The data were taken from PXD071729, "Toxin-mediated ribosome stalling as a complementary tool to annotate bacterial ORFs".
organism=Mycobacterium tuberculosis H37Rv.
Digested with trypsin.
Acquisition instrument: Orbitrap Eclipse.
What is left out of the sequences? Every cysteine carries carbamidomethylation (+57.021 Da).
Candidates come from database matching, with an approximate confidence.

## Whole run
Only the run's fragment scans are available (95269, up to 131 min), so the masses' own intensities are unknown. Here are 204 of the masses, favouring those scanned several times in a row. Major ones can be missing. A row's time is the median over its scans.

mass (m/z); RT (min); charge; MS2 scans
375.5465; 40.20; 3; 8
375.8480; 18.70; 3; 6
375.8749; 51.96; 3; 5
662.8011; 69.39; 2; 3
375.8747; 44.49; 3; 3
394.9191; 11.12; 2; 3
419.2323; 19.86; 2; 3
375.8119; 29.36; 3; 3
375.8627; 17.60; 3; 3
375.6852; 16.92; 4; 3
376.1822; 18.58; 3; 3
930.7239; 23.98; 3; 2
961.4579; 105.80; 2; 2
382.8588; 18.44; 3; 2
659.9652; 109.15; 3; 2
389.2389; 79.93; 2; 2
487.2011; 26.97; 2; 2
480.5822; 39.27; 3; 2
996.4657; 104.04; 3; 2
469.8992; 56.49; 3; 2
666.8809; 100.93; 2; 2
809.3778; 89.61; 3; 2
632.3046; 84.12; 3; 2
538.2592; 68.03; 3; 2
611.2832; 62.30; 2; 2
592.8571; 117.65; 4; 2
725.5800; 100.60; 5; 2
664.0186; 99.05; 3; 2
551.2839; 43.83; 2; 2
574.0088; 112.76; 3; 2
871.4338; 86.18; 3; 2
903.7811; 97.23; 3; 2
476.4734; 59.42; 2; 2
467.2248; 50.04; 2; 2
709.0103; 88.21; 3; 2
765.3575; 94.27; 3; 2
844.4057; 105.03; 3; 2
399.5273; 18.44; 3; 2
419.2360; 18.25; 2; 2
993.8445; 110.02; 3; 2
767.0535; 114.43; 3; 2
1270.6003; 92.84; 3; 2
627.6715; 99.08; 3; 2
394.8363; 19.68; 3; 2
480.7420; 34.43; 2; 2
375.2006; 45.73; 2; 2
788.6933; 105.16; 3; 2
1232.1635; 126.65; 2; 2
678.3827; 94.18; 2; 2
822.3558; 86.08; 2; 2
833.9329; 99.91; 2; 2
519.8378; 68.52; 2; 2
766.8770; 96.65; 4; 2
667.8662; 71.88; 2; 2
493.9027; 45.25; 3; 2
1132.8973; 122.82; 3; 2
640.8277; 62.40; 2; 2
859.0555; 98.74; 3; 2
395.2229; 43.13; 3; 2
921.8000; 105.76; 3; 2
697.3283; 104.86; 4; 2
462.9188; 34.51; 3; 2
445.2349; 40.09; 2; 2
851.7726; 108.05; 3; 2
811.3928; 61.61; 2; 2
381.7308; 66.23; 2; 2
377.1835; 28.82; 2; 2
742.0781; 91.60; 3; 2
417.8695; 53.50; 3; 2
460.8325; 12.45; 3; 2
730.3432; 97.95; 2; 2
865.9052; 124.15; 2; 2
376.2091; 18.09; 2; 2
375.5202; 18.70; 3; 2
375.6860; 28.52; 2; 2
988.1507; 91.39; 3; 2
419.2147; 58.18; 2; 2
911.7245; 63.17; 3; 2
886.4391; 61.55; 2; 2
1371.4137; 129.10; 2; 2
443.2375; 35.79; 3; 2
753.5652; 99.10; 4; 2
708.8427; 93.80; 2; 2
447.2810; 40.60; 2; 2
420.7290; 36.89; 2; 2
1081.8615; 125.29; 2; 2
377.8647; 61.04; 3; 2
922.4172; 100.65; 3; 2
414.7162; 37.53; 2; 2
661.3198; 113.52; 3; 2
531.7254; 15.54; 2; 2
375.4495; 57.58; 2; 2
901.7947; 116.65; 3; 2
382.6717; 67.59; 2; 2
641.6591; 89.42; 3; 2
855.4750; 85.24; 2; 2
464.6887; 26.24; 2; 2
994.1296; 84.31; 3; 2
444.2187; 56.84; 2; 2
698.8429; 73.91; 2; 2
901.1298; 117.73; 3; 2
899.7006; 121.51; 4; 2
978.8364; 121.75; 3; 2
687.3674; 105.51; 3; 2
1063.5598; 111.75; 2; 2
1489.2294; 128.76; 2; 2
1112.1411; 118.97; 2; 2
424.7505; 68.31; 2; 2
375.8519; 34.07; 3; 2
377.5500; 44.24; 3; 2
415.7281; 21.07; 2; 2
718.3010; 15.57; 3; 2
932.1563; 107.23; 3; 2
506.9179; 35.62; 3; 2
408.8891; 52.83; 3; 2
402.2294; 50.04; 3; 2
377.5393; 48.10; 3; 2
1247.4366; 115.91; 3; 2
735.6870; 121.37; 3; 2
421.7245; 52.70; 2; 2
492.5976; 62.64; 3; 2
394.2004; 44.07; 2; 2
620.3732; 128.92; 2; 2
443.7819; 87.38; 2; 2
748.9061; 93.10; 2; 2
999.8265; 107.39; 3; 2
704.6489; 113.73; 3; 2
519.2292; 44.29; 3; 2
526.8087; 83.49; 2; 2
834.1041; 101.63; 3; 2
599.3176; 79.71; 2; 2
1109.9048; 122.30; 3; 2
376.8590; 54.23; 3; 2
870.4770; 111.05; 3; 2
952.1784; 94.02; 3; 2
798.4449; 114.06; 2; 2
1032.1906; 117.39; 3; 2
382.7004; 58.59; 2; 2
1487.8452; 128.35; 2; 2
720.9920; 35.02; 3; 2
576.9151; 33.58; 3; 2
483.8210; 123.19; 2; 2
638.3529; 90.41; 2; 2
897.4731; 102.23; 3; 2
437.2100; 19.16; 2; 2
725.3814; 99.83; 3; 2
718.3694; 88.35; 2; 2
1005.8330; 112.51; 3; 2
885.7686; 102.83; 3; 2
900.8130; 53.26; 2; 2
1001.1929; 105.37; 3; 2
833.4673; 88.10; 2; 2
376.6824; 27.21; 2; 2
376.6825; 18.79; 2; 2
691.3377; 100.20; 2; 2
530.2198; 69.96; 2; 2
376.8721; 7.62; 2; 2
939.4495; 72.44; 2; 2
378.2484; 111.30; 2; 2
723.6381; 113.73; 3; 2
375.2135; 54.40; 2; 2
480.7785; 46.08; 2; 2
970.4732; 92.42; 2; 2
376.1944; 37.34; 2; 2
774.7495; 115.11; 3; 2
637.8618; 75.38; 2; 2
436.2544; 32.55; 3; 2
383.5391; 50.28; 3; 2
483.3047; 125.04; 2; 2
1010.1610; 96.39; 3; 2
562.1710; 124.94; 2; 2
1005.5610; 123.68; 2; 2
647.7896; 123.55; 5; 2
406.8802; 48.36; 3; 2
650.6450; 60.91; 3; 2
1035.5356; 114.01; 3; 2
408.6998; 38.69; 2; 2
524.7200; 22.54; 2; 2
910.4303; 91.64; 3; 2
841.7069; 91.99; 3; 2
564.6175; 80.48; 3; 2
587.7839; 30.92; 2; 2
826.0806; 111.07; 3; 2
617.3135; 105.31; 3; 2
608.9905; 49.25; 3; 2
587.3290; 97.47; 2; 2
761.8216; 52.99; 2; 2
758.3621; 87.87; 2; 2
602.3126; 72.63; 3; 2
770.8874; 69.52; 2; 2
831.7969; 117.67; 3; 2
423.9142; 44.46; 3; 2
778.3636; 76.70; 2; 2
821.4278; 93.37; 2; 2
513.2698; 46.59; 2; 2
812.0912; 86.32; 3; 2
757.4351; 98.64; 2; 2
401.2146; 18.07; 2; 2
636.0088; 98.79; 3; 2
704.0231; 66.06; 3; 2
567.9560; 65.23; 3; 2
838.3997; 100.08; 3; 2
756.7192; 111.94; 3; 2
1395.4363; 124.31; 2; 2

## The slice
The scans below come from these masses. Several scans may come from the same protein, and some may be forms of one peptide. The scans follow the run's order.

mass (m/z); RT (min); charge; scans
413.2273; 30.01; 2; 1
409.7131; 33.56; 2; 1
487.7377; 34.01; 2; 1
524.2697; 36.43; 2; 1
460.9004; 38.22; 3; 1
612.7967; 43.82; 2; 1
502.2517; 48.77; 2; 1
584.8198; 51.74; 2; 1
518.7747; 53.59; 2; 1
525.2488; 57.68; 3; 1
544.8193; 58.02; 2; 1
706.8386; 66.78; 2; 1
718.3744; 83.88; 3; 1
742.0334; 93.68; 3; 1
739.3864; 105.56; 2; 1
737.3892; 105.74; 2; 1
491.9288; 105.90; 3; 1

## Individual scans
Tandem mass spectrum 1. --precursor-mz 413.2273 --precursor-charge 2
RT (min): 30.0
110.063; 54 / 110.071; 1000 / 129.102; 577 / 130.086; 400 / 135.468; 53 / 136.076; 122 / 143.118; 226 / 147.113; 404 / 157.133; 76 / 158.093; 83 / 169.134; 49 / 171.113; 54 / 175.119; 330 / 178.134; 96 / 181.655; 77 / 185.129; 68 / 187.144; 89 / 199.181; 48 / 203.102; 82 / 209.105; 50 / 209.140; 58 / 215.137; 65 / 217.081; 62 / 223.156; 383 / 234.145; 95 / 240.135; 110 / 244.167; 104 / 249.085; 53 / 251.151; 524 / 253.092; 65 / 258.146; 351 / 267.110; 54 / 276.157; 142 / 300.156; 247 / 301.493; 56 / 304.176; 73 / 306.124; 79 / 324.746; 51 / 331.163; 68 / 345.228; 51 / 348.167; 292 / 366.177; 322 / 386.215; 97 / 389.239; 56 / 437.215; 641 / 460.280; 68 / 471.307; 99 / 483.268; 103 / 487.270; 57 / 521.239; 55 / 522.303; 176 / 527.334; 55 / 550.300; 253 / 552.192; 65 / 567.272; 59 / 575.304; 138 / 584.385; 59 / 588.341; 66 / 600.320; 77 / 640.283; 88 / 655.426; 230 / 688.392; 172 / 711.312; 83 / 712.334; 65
Suggested sequence: HLDALEK
Posterior probability: 99%
Ions assigned:
* 110.071 = imm(H)
* 437.215 = b4+
* 129.102 = y1-H2O+
* 251.151 = b2+
* 147.113 = y1+
* 130.086 = y1-NH3+
* 223.156 = a2+
* 258.146 = y2-H2O+
* 366.177 = b3+
* 348.167 = b3-H2O+
* 550.300 = b5+
* 300.156 = internal-LDA
* 522.303 = a5+
* 688.392 = y6+
* 276.157 = y2+
* 575.304 = y5+
* 157.133 = internal-AL-CO
* 460.280 = y4+
* 185.129 = internal-AL
* 389.239 = y3+

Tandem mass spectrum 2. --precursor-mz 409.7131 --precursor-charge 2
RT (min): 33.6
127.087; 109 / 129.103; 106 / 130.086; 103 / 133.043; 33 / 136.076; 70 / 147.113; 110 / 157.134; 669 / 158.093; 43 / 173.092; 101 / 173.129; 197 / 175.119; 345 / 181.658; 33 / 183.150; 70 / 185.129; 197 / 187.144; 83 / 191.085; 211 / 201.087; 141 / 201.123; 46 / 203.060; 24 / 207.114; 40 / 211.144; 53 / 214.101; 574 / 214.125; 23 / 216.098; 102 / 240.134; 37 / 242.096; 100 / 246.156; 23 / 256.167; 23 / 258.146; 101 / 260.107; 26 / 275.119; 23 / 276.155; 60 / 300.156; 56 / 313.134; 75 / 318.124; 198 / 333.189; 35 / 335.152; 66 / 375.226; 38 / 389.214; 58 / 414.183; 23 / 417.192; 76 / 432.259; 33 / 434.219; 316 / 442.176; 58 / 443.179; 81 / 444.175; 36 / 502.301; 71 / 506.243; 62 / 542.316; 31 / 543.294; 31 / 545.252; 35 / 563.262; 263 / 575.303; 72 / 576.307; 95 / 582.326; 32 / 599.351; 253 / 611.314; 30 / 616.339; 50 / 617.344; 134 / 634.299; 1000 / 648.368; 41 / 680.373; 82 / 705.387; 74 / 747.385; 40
Suggested sequence: ALAEVCR
Posterior probability: 99%
Ions assigned:
* 634.299 = y5+
* 157.134 = a2+
* 175.119 = y1+
* 434.219 = y3+
* 563.262 = y4+
* 318.124 = y2-NH3+
* 185.129 = b2+
* 201.087 = internal-AE
* 173.092 = internal-AE-CO
* 417.192 = y3-NH3+
* 335.152 = y2+
* 300.156 = internal-AEV
* 158.093 = y1-NH3+
* 747.385 = y6+
* 545.252 = y4-H2O+
* 133.043 = imm(C(cam))
* 260.107 = internal-VC
* 256.167 = b3+

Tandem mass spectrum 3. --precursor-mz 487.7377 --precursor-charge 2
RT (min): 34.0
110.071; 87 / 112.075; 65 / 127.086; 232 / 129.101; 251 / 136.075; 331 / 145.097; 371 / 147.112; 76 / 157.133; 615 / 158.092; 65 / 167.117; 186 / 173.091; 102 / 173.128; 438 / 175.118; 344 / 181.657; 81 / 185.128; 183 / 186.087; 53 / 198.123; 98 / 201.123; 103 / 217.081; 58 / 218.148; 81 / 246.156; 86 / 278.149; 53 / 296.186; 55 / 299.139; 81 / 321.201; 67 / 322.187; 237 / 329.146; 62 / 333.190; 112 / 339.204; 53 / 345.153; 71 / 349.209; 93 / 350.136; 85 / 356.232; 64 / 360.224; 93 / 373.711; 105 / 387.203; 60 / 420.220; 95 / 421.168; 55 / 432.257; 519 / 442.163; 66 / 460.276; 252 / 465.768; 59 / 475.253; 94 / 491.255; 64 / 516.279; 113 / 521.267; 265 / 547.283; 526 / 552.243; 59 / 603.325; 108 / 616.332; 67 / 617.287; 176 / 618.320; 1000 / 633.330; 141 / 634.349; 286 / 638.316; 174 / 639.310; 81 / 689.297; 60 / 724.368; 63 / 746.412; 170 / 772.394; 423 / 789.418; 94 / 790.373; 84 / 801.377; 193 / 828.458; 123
Suggested sequence: ALTHDDFR
Posterior probability: 85%
Lower-ranked matches: TAYYDAAAK via the M+1 peak, 5%
More than one sequence is compatible with the scan.
Ions assigned (first sequence):
* 157.133 = a2+
* 175.118 = y1+
* 322.187 = y2+
* 167.117 = b2-H2O+
* 185.128 = b2+
* 110.071 = imm(H)
* 345.153 = y5++
* 158.092 = y1-NH3+
* 689.297 = y5+
* 552.243 = y4+

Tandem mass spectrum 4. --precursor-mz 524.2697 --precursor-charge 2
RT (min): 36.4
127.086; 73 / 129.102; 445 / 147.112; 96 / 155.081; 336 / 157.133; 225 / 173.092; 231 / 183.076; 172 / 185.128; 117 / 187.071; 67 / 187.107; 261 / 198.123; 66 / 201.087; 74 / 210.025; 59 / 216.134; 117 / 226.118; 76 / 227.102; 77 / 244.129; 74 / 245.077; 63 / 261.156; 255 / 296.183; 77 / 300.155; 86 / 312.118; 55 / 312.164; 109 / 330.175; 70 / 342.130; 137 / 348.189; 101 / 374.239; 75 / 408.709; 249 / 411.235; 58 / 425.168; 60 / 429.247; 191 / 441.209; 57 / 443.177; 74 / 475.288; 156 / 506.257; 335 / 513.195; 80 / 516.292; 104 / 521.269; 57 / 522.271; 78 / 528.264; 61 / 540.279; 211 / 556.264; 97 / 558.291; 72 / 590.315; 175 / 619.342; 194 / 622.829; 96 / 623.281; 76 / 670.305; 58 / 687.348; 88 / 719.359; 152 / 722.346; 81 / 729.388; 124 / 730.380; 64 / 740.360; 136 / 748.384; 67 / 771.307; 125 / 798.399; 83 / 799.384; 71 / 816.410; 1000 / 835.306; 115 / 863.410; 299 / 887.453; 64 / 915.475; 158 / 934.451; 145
Suggested sequence: LADEIGTSGGK
Posterior probability: 99%
Ions assigned:
* 129.102 = y1-H2O+
* 506.257 = y6+
* 863.410 = y9+
* 187.107 = y2-NH3+
* 261.156 = y3+
* 157.133 = a2+
* 619.342 = y7+
* 934.451 = y10+
* 185.128 = b2+
* 348.189 = y4+
* 147.112 = y1+
* 300.155 = b3+
* 244.129 = y3-NH3+
* 330.175 = y4-H2O+
* 748.384 = y8+
* 730.380 = y8-H2O+
Further peaks fit a co-eluting peptide: EAEGGSKVPEDTLNK [z=3] - b2+ 201.087, y3+ 374.239, y4+ 475.288, y5+ 590.315, y6+ 719.359, y7+ 816.410, y8+ 915.475

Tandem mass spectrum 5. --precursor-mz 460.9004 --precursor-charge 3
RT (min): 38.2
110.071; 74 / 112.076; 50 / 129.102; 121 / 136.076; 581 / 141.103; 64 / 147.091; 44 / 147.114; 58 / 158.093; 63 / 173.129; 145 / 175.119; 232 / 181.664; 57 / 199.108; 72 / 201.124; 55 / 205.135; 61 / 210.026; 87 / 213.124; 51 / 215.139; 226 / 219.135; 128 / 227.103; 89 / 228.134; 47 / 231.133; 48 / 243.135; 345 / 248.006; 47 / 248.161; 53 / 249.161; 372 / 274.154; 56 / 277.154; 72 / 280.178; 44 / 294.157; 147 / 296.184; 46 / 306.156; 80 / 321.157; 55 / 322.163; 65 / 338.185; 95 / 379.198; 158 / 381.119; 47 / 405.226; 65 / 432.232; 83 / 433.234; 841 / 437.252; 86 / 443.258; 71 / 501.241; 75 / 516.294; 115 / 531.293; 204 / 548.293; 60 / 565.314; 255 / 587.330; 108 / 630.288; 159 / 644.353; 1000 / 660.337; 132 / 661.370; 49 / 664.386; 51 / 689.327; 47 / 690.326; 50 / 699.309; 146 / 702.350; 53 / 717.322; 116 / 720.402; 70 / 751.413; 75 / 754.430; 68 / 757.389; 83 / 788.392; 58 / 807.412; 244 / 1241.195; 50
Suggested sequence: RDATGESVQVYR
Posterior probability: 99%
Ions assigned:
* 136.076 = imm(Y)
* 565.314 = y4+
* 175.119 = y1+
* 630.288 = b6+
* 699.309 = b7-H2O+
* 717.322 = b7+
* 338.185 = y2+
* 437.252 = y3+
* 751.413 = y6+
* 501.241 = b5+
* 158.093 = y1-NH3+
* 548.293 = y4-NH3+
* 321.157 = y2-NH3+
* 664.386 = y5+
* 689.327 = a7+

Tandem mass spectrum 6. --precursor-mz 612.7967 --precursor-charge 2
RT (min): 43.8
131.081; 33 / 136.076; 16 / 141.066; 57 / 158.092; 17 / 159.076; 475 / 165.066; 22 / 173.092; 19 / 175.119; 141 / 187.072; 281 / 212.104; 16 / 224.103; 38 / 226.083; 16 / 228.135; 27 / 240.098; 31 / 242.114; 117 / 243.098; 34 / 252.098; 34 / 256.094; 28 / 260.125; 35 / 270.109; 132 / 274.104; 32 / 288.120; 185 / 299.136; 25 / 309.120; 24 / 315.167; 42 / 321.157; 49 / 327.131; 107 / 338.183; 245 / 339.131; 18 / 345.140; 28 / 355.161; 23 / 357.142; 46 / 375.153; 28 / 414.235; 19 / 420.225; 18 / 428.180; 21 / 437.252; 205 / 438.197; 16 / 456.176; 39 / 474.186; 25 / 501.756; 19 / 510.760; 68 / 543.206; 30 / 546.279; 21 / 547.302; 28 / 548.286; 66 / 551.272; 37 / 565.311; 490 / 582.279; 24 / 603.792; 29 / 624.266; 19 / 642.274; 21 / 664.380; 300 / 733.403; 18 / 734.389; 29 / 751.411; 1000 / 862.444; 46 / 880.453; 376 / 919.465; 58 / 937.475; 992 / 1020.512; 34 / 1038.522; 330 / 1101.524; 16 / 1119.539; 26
Against scan 5, this peptide measures about 156.10 Da lighter. The peaks in common include scan 5's y1+, y2+, y3+, y4+, y5+ and y6+. Moved by the same mass: that scan's b5+ to 345.140 (b4+ here), b6+ to 474.186 (b5+ here).
Suggested sequence: DATGESVQVYR
Posterior probability: 99%
Ions assigned:
* 751.411 = y6+
* 937.475 = y8+
* 565.311 = y4+
* 159.076 = a2+
* 880.453 = y7+
* 1038.522 = y9+
* 664.380 = y5+
* 187.072 = b2+
* 338.183 = y2+
* 437.252 = y3+
* 288.120 = b3+
* 175.119 = y1+
* 270.109 = b3-H2O+
* 327.131 = b4-H2O+
* 510.760 = y9-H2O++
* 548.286 = y4-NH3+
* 919.465 = y8-H2O+
* 321.157 = y2-NH3+
* 862.444 = y7-H2O+
* 315.167 = internal-SVQ
* 456.176 = b5-H2O+
* 260.125 = a3+
* 1020.512 = y9-H2O+
* 274.104 = internal-GES
* 543.206 = b6-H2O+
* 734.389 = y6-NH3+
* 603.792 = parent-H2O++
* 375.153 = internal-TGES
* 345.140 = b4+
* 547.302 = y4-H2O+
* 256.094 = internal-GES-H2O
* 228.135 = internal-VQ
* 474.186 = b5+
* 546.279 = y10-H2O++
* 642.274 = b7-H2O+
* 173.092 = internal-AT
* 414.235 = internal-SVQV
* 420.225 = y3-NH3+
* 733.403 = y6-H2O+
* 158.092 = y1-NH3+
* 136.076 = imm(Y)

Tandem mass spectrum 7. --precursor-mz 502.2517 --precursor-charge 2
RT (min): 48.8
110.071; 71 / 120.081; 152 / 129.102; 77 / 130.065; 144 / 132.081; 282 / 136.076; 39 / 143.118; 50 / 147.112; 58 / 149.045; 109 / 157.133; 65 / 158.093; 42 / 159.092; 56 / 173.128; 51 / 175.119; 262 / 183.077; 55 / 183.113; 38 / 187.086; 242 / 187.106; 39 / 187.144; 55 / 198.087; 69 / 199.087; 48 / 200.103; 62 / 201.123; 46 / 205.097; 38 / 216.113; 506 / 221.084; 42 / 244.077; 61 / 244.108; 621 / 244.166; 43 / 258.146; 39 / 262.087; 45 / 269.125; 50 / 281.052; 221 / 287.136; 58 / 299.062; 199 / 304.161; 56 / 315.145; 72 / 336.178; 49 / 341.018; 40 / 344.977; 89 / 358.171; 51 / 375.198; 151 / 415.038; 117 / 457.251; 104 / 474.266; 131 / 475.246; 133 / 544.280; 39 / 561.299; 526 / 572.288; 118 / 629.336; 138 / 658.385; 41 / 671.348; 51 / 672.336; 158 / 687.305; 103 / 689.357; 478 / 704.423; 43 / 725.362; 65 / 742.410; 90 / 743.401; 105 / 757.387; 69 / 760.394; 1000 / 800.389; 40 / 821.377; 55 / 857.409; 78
Suggested sequence: GWAQSVAER
Posterior probability: 99%
Ions assigned:
* 760.394 = y7+
* 244.108 = b2+
* 561.299 = y5+
* 216.113 = a2+
* 689.357 = y6+
* 175.119 = y1+
* 672.336 = y6-NH3+
* 375.198 = y3+
* 474.266 = y4+
* 315.145 = b3+
* 200.103 = internal-AQ
* 287.136 = y2-NH3+
* 159.092 = imm(W)
* 304.161 = y2+
* 358.171 = y3-NH3+
* 671.348 = y6-H2O+
* 336.178 = y6-H2O++
* 158.093 = y1-NH3+
* 187.106 = internal-SV
* 258.146 = internal-SVA
Further peaks fit a co-eluting peptide: FGLDDGQPR [z=2] - b2+ 205.097, y4+ 457.251, y6+ 687.305, y7+ 800.389, y8+ 857.409

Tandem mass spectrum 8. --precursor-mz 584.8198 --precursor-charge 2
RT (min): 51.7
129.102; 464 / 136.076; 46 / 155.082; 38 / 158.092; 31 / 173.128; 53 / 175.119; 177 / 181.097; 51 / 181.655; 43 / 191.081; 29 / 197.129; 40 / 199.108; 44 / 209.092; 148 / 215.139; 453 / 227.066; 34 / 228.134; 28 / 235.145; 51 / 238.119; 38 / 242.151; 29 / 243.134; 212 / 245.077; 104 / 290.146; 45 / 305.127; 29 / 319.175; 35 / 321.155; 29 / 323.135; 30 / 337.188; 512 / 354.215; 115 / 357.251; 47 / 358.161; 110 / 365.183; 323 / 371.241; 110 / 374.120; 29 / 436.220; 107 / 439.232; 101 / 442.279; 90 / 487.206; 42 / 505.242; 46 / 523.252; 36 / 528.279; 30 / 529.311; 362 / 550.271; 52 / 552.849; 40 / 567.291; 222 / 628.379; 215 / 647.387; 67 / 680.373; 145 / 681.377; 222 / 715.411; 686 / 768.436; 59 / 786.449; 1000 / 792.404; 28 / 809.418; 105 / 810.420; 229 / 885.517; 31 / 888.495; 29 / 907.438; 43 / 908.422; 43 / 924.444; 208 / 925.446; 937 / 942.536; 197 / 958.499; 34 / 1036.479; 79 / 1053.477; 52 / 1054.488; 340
Suggested sequence: EPGVASVSAPVR
Posterior probability: 99%
Ions assigned:
* 786.449 = y8+
* 715.411 = y7+
* 529.311 = y5+
* 365.183 = b4-H2O+
* 628.379 = y6+
* 942.536 = y10+
* 175.119 = y1+
* 209.092 = b2-H2O+
* 354.215 = y3-NH3+
* 371.241 = y3+
* 436.220 = b5-H2O+
* 442.279 = y4+
* 768.436 = y8-H2O+
* 199.108 = a2+
* 523.252 = b6-H2O+
* 885.517 = y9+
* 158.092 = y1-NH3+
* 228.134 = internal-GVA

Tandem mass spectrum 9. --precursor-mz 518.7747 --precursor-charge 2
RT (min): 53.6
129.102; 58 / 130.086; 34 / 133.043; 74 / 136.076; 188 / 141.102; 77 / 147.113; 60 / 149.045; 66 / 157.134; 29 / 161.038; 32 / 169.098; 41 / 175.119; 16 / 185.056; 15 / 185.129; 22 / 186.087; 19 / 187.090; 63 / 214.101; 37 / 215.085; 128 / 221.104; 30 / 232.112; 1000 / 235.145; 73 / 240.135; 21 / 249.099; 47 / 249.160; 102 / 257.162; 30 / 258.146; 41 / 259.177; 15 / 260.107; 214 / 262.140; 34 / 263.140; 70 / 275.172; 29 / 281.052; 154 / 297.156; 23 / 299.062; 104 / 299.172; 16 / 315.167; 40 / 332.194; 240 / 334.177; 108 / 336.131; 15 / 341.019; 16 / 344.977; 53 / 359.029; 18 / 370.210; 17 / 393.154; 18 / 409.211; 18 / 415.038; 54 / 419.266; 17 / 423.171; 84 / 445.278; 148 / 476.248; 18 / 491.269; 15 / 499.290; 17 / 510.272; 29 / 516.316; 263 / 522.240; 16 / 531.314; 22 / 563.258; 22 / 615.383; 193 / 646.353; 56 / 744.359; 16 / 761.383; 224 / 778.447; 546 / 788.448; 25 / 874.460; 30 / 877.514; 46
Suggested sequence: [-17.0265]-QHSGIGVLDK
Posterior probability: 90%
Ions assigned:
* 147.113 = y1+
* 129.102 = y1-H2O+
* 249.099 = b2+
* 262.140 = y2+
* 130.086 = y1-NH3+
* 221.104 = a2+
* 788.448 = y8+
* 531.314 = y5+
* 563.258 = b6+
* 393.154 = b4+
* 336.131 = b3+
Further peaks fit a co-eluting peptide: CVYVAIGQK [z=2] - b2+ 260.107, y2+ 275.172, y3+ 332.194, b3+ 423.171, y4+ 445.278, y5+ 516.316, b4+ 522.240, y6+ 615.383, y7+ 778.447, y8+ 877.514

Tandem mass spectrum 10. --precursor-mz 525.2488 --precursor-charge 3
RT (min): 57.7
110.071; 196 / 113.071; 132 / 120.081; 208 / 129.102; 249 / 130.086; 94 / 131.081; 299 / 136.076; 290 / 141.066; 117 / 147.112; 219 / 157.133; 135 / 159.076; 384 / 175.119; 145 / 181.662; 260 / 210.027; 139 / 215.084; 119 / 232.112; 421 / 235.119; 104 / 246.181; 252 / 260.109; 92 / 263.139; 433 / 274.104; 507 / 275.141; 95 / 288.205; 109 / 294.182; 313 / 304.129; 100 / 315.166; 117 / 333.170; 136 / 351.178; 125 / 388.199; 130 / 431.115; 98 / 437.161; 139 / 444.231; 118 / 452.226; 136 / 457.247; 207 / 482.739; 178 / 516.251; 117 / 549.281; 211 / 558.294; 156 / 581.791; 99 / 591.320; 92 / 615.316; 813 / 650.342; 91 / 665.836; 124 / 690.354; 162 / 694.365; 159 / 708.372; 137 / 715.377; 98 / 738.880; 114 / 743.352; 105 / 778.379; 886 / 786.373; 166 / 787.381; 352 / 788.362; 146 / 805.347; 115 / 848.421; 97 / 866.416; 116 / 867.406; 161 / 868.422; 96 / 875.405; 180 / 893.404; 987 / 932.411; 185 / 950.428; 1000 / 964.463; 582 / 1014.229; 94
Suggested sequence: CVNVHPGFNPYNR
Posterior probability: 99%
Ions assigned:
* 893.404 = b8-H2O+
* 964.463 = y8+
* 232.112 = a2+
* 136.076 = imm(Y)
* 549.281 = y4+
* 120.081 = imm(F)
* 110.071 = imm(H)
* 482.739 = y8++
* 867.406 = y7+
* 175.119 = y1+
* 452.226 = y3+
* 351.178 = internal-NVH
* 275.141 = y4++
* 260.109 = b2+
Further peaks fit a co-eluting peptide: TGDYGTYFK [z=2] - y1+ 147.112, b2+ 159.076, b3+ 274.104, y2+ 294.182, y3+ 457.247, y4+ 558.294, y5+ 615.316, y6+ 778.379, y8+ 950.428

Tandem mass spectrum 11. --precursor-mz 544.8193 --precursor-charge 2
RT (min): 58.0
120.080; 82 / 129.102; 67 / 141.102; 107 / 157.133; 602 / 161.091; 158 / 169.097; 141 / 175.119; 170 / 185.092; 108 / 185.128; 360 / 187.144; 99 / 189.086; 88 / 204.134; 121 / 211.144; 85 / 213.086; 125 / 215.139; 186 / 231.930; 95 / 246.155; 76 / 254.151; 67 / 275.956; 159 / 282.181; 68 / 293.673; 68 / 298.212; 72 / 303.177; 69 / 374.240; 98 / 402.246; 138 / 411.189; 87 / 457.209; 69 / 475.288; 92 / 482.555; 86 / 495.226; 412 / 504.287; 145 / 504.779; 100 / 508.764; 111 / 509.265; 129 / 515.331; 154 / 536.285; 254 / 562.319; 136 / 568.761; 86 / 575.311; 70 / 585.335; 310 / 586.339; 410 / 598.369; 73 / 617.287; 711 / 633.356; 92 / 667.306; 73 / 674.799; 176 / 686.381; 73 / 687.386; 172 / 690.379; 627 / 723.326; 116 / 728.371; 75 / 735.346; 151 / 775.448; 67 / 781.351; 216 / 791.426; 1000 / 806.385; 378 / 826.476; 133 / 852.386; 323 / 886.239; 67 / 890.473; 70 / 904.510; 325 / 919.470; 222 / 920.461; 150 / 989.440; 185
Suggested sequence: ALITGASTGIGK
Posterior probability: 99%
Ions assigned:
* 791.426 = y9+
* 690.379 = y8+
* 157.133 = a2+
* 185.128 = b2+
* 904.510 = y10+
* 562.319 = y6+
* 204.134 = y2+
* 374.240 = y4+
* 475.288 = y5+
* 633.356 = y7+
* 298.212 = b3+
* 129.102 = y1-H2O+
Further peaks fit a co-eluting peptide: APLACLSEAR [z=2] - b2+ 169.097, y1+ 175.119, y2+ 246.155, b3+ 282.181, y5+ 575.311, y6+ 735.346, y7+ 806.385, y8+ 919.470

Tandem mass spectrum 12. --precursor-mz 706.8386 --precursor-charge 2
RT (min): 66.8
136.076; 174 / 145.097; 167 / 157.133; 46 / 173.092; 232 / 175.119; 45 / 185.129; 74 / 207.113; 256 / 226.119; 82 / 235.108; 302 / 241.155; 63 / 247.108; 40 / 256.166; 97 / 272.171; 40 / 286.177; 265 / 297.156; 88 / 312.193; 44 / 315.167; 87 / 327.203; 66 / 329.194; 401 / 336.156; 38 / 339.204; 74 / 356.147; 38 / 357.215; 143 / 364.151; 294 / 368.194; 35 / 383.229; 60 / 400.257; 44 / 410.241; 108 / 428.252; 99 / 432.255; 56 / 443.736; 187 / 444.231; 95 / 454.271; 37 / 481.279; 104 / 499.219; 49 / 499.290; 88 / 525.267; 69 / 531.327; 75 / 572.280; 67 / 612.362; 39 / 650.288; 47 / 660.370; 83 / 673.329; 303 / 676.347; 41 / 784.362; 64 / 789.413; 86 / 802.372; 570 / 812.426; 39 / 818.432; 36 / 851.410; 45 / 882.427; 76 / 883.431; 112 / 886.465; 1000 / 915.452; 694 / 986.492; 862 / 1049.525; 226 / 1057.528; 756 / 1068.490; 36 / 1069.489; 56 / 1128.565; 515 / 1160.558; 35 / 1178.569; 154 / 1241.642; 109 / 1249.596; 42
Suggested sequence: unassigned
A peptide near this m/z would explain some peaks: TALAAALETQDGPR [z=2] - b2+ 173.092, y1+ 175.119, y2+ 272.171, b3+ 286.177, y3+ 329.194, b4+ 357.215, b5+ 428.252, b6+ 499.290, y5+ 572.280, y6+ 673.329, y7+ 802.372, y8+ 915.452, y9+ 986.492, y10+ 1057.528, y11+ 1128.565, y12+ 1241.642

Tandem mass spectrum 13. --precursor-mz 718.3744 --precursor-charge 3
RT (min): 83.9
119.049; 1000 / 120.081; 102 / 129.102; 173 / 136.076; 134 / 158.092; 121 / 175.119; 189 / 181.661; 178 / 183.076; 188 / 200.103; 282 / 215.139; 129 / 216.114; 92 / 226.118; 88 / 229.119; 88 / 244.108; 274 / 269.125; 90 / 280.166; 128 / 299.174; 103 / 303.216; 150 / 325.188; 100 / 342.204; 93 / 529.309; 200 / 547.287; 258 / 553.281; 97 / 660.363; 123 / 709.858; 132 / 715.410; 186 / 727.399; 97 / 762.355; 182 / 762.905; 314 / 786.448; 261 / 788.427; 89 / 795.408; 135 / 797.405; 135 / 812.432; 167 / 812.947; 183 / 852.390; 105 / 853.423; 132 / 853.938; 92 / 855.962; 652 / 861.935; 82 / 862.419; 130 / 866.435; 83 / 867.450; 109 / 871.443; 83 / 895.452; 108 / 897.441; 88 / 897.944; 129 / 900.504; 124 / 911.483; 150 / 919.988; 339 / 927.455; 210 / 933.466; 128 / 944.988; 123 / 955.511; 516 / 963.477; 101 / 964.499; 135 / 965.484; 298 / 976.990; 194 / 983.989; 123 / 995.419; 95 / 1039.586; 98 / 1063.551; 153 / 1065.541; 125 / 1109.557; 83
Against scan 8, the neutral mass is about 984.48 Da heavier. Recurring here: scan 8's y1+, y5+, y7+ and y8+.
Suggested sequence: GWAQSVAEREPGVASVSAPVR
Posterior probability: 99%
Ions assigned:
* 855.962 = y17++
* 955.511 = y19++
* 919.988 = y18++
* 762.905 = y15++
* 244.108 = b2+
* 786.448 = y8+
* 529.309 = y5+
* 175.119 = y1+
* 715.410 = y7+
* 911.483 = y18-NH3++
* 158.092 = y1-NH3+
* 325.188 = internal-PGVA
* 1039.586 = y11+
* 727.399 = y14++
* 216.114 = a2+

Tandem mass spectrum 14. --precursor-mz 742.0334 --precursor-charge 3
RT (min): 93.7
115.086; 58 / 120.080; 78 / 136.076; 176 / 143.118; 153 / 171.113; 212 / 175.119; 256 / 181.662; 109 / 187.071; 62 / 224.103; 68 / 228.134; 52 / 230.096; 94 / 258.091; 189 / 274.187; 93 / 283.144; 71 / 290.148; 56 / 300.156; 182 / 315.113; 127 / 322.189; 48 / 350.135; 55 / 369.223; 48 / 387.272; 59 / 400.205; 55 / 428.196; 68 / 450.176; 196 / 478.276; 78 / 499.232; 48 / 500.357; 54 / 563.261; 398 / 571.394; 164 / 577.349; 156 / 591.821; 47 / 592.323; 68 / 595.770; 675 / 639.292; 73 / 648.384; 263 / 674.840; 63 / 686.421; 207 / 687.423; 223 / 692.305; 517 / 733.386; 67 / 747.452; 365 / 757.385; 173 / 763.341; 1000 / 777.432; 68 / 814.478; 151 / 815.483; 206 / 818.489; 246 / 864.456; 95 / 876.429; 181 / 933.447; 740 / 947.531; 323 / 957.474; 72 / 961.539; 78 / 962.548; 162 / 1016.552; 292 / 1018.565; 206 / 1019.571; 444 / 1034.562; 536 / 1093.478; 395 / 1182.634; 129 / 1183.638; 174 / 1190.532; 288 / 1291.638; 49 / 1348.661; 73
Suggested sequence: AVGVLHAVAESPCGLAELCDR
Posterior probability: 99%
Ions assigned:
* 763.341 = y6+
* 933.447 = y8+
* 595.770 = y10++
* 1034.562 = b11+
* 692.305 = y5+
* 563.261 = y4+
* 1093.478 = y9+
* 747.452 = b8+
* 947.531 = b10+
* 1016.552 = b11-H2O+
* 1190.532 = y10+
* 648.384 = b7+
* 175.119 = y1+
* 818.489 = b9+
* 171.113 = b2+
* 450.176 = y3+
* 258.091 = internal-PC
* 300.156 = internal-VAE
* 876.429 = y7+
* 577.349 = b6+
* 143.118 = a2+
* 315.113 = internal-PCG
* 230.096 = internal-PC-CO
* 639.292 = y11++
* 1348.661 = b14+
* 428.196 = internal-PCGL
* 674.840 = b14++
* 290.148 = y2+
* 228.134 = b3+
* 1291.638 = b13+
* 499.232 = internal-PCGLA
* 322.189 = internal-LHA

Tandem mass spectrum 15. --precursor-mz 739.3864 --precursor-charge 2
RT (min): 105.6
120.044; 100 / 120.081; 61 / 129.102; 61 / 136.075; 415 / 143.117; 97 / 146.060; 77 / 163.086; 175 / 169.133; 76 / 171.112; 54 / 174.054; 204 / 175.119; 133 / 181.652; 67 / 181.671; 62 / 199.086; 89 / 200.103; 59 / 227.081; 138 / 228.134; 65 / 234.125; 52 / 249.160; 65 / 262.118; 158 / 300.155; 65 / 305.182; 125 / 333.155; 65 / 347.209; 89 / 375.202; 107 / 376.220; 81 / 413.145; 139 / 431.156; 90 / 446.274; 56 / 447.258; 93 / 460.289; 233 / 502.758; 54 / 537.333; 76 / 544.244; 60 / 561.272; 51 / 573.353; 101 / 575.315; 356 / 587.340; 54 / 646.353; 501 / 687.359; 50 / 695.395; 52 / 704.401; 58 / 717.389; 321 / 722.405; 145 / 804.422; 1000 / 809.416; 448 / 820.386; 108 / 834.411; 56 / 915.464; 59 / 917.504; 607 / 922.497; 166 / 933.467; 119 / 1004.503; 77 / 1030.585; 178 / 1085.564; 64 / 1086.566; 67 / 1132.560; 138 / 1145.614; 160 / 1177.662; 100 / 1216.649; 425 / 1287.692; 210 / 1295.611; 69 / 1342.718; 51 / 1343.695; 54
Suggested sequence: W[+3.9949]AADLLSAADALTR
Posterior probability: 90%
Ions assigned:
* 804.422 = y8+
* 917.504 = y9+
* 646.353 = y6+
* 1216.649 = y12+
* 575.315 = y5+
* 717.389 = y7+
* 460.289 = y4+
* 1287.692 = y13+
* 1030.585 = y10+
* 163.086 = a1+
* 1145.614 = y11+
* 262.118 = b2+
* 175.119 = y1+
* 300.155 = internal-ADL
* 333.155 = b3+
* 234.125 = a2+
* 561.272 = b5+

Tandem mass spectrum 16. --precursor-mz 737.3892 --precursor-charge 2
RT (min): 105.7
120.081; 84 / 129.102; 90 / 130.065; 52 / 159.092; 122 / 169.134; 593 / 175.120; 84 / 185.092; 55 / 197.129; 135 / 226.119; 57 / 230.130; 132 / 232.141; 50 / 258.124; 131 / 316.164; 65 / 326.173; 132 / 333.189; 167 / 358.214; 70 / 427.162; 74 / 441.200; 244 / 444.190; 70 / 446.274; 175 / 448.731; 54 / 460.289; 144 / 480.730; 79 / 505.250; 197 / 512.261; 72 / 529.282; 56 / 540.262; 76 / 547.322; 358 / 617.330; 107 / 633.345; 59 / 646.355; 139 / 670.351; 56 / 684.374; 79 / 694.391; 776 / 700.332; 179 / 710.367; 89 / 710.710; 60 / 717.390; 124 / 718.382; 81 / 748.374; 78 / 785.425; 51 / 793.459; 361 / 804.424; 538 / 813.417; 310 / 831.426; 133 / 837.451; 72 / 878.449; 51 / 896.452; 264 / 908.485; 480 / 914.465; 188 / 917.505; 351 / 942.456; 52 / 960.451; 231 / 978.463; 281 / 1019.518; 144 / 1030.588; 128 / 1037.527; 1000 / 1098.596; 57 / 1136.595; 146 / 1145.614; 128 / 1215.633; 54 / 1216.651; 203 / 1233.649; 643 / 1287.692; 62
Relative to scan 15, the neutral mass is about 3.99 Da lighter. Recurring here: that scan's y6+, y7+, y8+, y9+, y10+, y11+, y12+ and y13+. Shifted by that mass: scan 15's b2+ to 258.124.
Suggested sequence: WAADLLSAADALTR
Posterior probability: 99%
Ions assigned:
* 804.424 = y8+
* 917.505 = y9+
* 1216.651 = y12+
* 460.289 = y4+
* 646.355 = y6+
* 230.130 = a2+
* 258.124 = b2+
* 1030.588 = y10+
* 1145.614 = y11+
* 717.390 = y7+
* 159.092 = imm(W)
* 175.120 = y1+
* 444.190 = b4+
* 1287.692 = y13+
* 670.351 = b6+

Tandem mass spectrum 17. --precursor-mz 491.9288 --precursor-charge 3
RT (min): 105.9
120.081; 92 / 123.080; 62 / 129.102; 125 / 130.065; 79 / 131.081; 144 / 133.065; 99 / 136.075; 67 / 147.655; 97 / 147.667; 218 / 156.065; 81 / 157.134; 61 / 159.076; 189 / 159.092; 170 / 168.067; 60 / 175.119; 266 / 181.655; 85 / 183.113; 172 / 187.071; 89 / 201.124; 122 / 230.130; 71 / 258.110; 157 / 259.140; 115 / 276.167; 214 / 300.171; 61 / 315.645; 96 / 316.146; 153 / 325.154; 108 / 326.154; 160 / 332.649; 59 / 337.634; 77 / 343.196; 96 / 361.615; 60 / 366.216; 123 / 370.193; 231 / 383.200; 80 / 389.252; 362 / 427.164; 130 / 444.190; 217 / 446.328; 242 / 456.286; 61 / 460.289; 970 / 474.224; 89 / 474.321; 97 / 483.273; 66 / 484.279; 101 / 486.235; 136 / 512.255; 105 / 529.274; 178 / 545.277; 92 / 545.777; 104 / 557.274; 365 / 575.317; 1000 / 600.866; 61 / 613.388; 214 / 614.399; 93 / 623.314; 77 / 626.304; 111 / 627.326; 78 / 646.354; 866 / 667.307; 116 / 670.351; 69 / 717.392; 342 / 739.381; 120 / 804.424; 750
Same neutral mass as scan 16, at another charge and at about the same time. Shared peaks include that scan's b4+, y1+, y4+, y6+, y7+ and y8+.
Suggested sequence: WAADLLSAADALTR
Posterior probability: 99%
Ions assigned:
* 575.317 = y5+
* 460.289 = y4+
* 646.354 = y6+
* 804.424 = y8+
* 557.274 = b5+
* 389.252 = y3+
* 717.392 = y7+
* 175.119 = y1+
* 444.190 = b4+
* 276.167 = y2+
* 159.076 = internal-SA
* 183.113 = internal-LS-H2O
* 159.092 = imm(W)
* 258.110 = internal-AAD
* 131.081 = internal-SA-CO
* 201.124 = internal-LS
* 739.381 = b7-H2O+
* 259.140 = y2-NH3+
* 343.196 = internal-LSAA
* 187.071 = internal-AD
* 230.130 = a2+

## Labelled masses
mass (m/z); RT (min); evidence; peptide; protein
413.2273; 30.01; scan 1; HLDALEK; Probable short-chain type dehydrogenase/reductase (P95286)
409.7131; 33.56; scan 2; ALAEVCR; Probable transcriptional regulatory protein (O53238)
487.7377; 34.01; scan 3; ALTHDDFR; Rv3404c
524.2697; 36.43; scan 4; LADEIGTSGGK; Probable short-chain type dehydrogenase/reductase (P95286)
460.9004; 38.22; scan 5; RDATGESVQVYR; Probable transcriptional regulatory protein (O53238)
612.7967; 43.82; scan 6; DATGESVQVYR; Probable transcriptional regulatory protein (O53238)
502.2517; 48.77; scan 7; GWAQSVAER; Probable transcriptional regulatory protein (O53238)
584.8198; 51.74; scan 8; EPGVASVSAPVR; Probable transcriptional regulatory protein (O53238)
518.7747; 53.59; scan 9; [-17.0265]-QHSGIGVLDK; Probable transcriptional regulatory protein (O53238)
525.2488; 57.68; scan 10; CVNVHPGFNPYNR; Rv3404c
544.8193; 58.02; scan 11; ALITGASTGIGK; Probable short-chain type dehydrogenase/reductase (P95286)
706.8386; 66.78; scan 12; unknown; -
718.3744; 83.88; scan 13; GWAQSVAEREPGVASVSAPVR; Probable transcriptional regulatory protein (O53238)
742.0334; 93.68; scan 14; AVGVLHAVAESPCGLAELCDR; Probable transcriptional regulatory protein (O53238)
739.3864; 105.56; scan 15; W[+3.9949]AADLLSAADALTR; Probable transcriptional regulatory protein (O53238)
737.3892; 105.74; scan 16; WAADLLSAADALTR; Probable transcriptional regulatory protein (O53238)
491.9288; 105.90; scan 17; WAADLLSAADALTR; Probable transcriptional regulatory protein (O53238)

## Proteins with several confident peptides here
- Scans 1, 4 and 11: 3 peptides of Probable short-chain type dehydrogenase/reductase (Rv1928c, P95286). These scans cover residues 14-25 and 44-61 of its 255 residues.
- Scans 2, 5, 6, 7, 8, 9, 13, 14, 15, 16 and 17: 9 peptides of Probable transcriptional regulatory protein (Rv2989, O53238). These scans cover residues 3-33, 91-102, 163-169, 171-191 and 218-231 of its 233 residues.
- Scans 3 and 10: 2 peptides of dTDP-4-amino-4,6-dideoxyglucose formyltransferase (Rv3404c, P9WKZ3). These scans cover residues 77-89 and 201-208 of its 234 residues.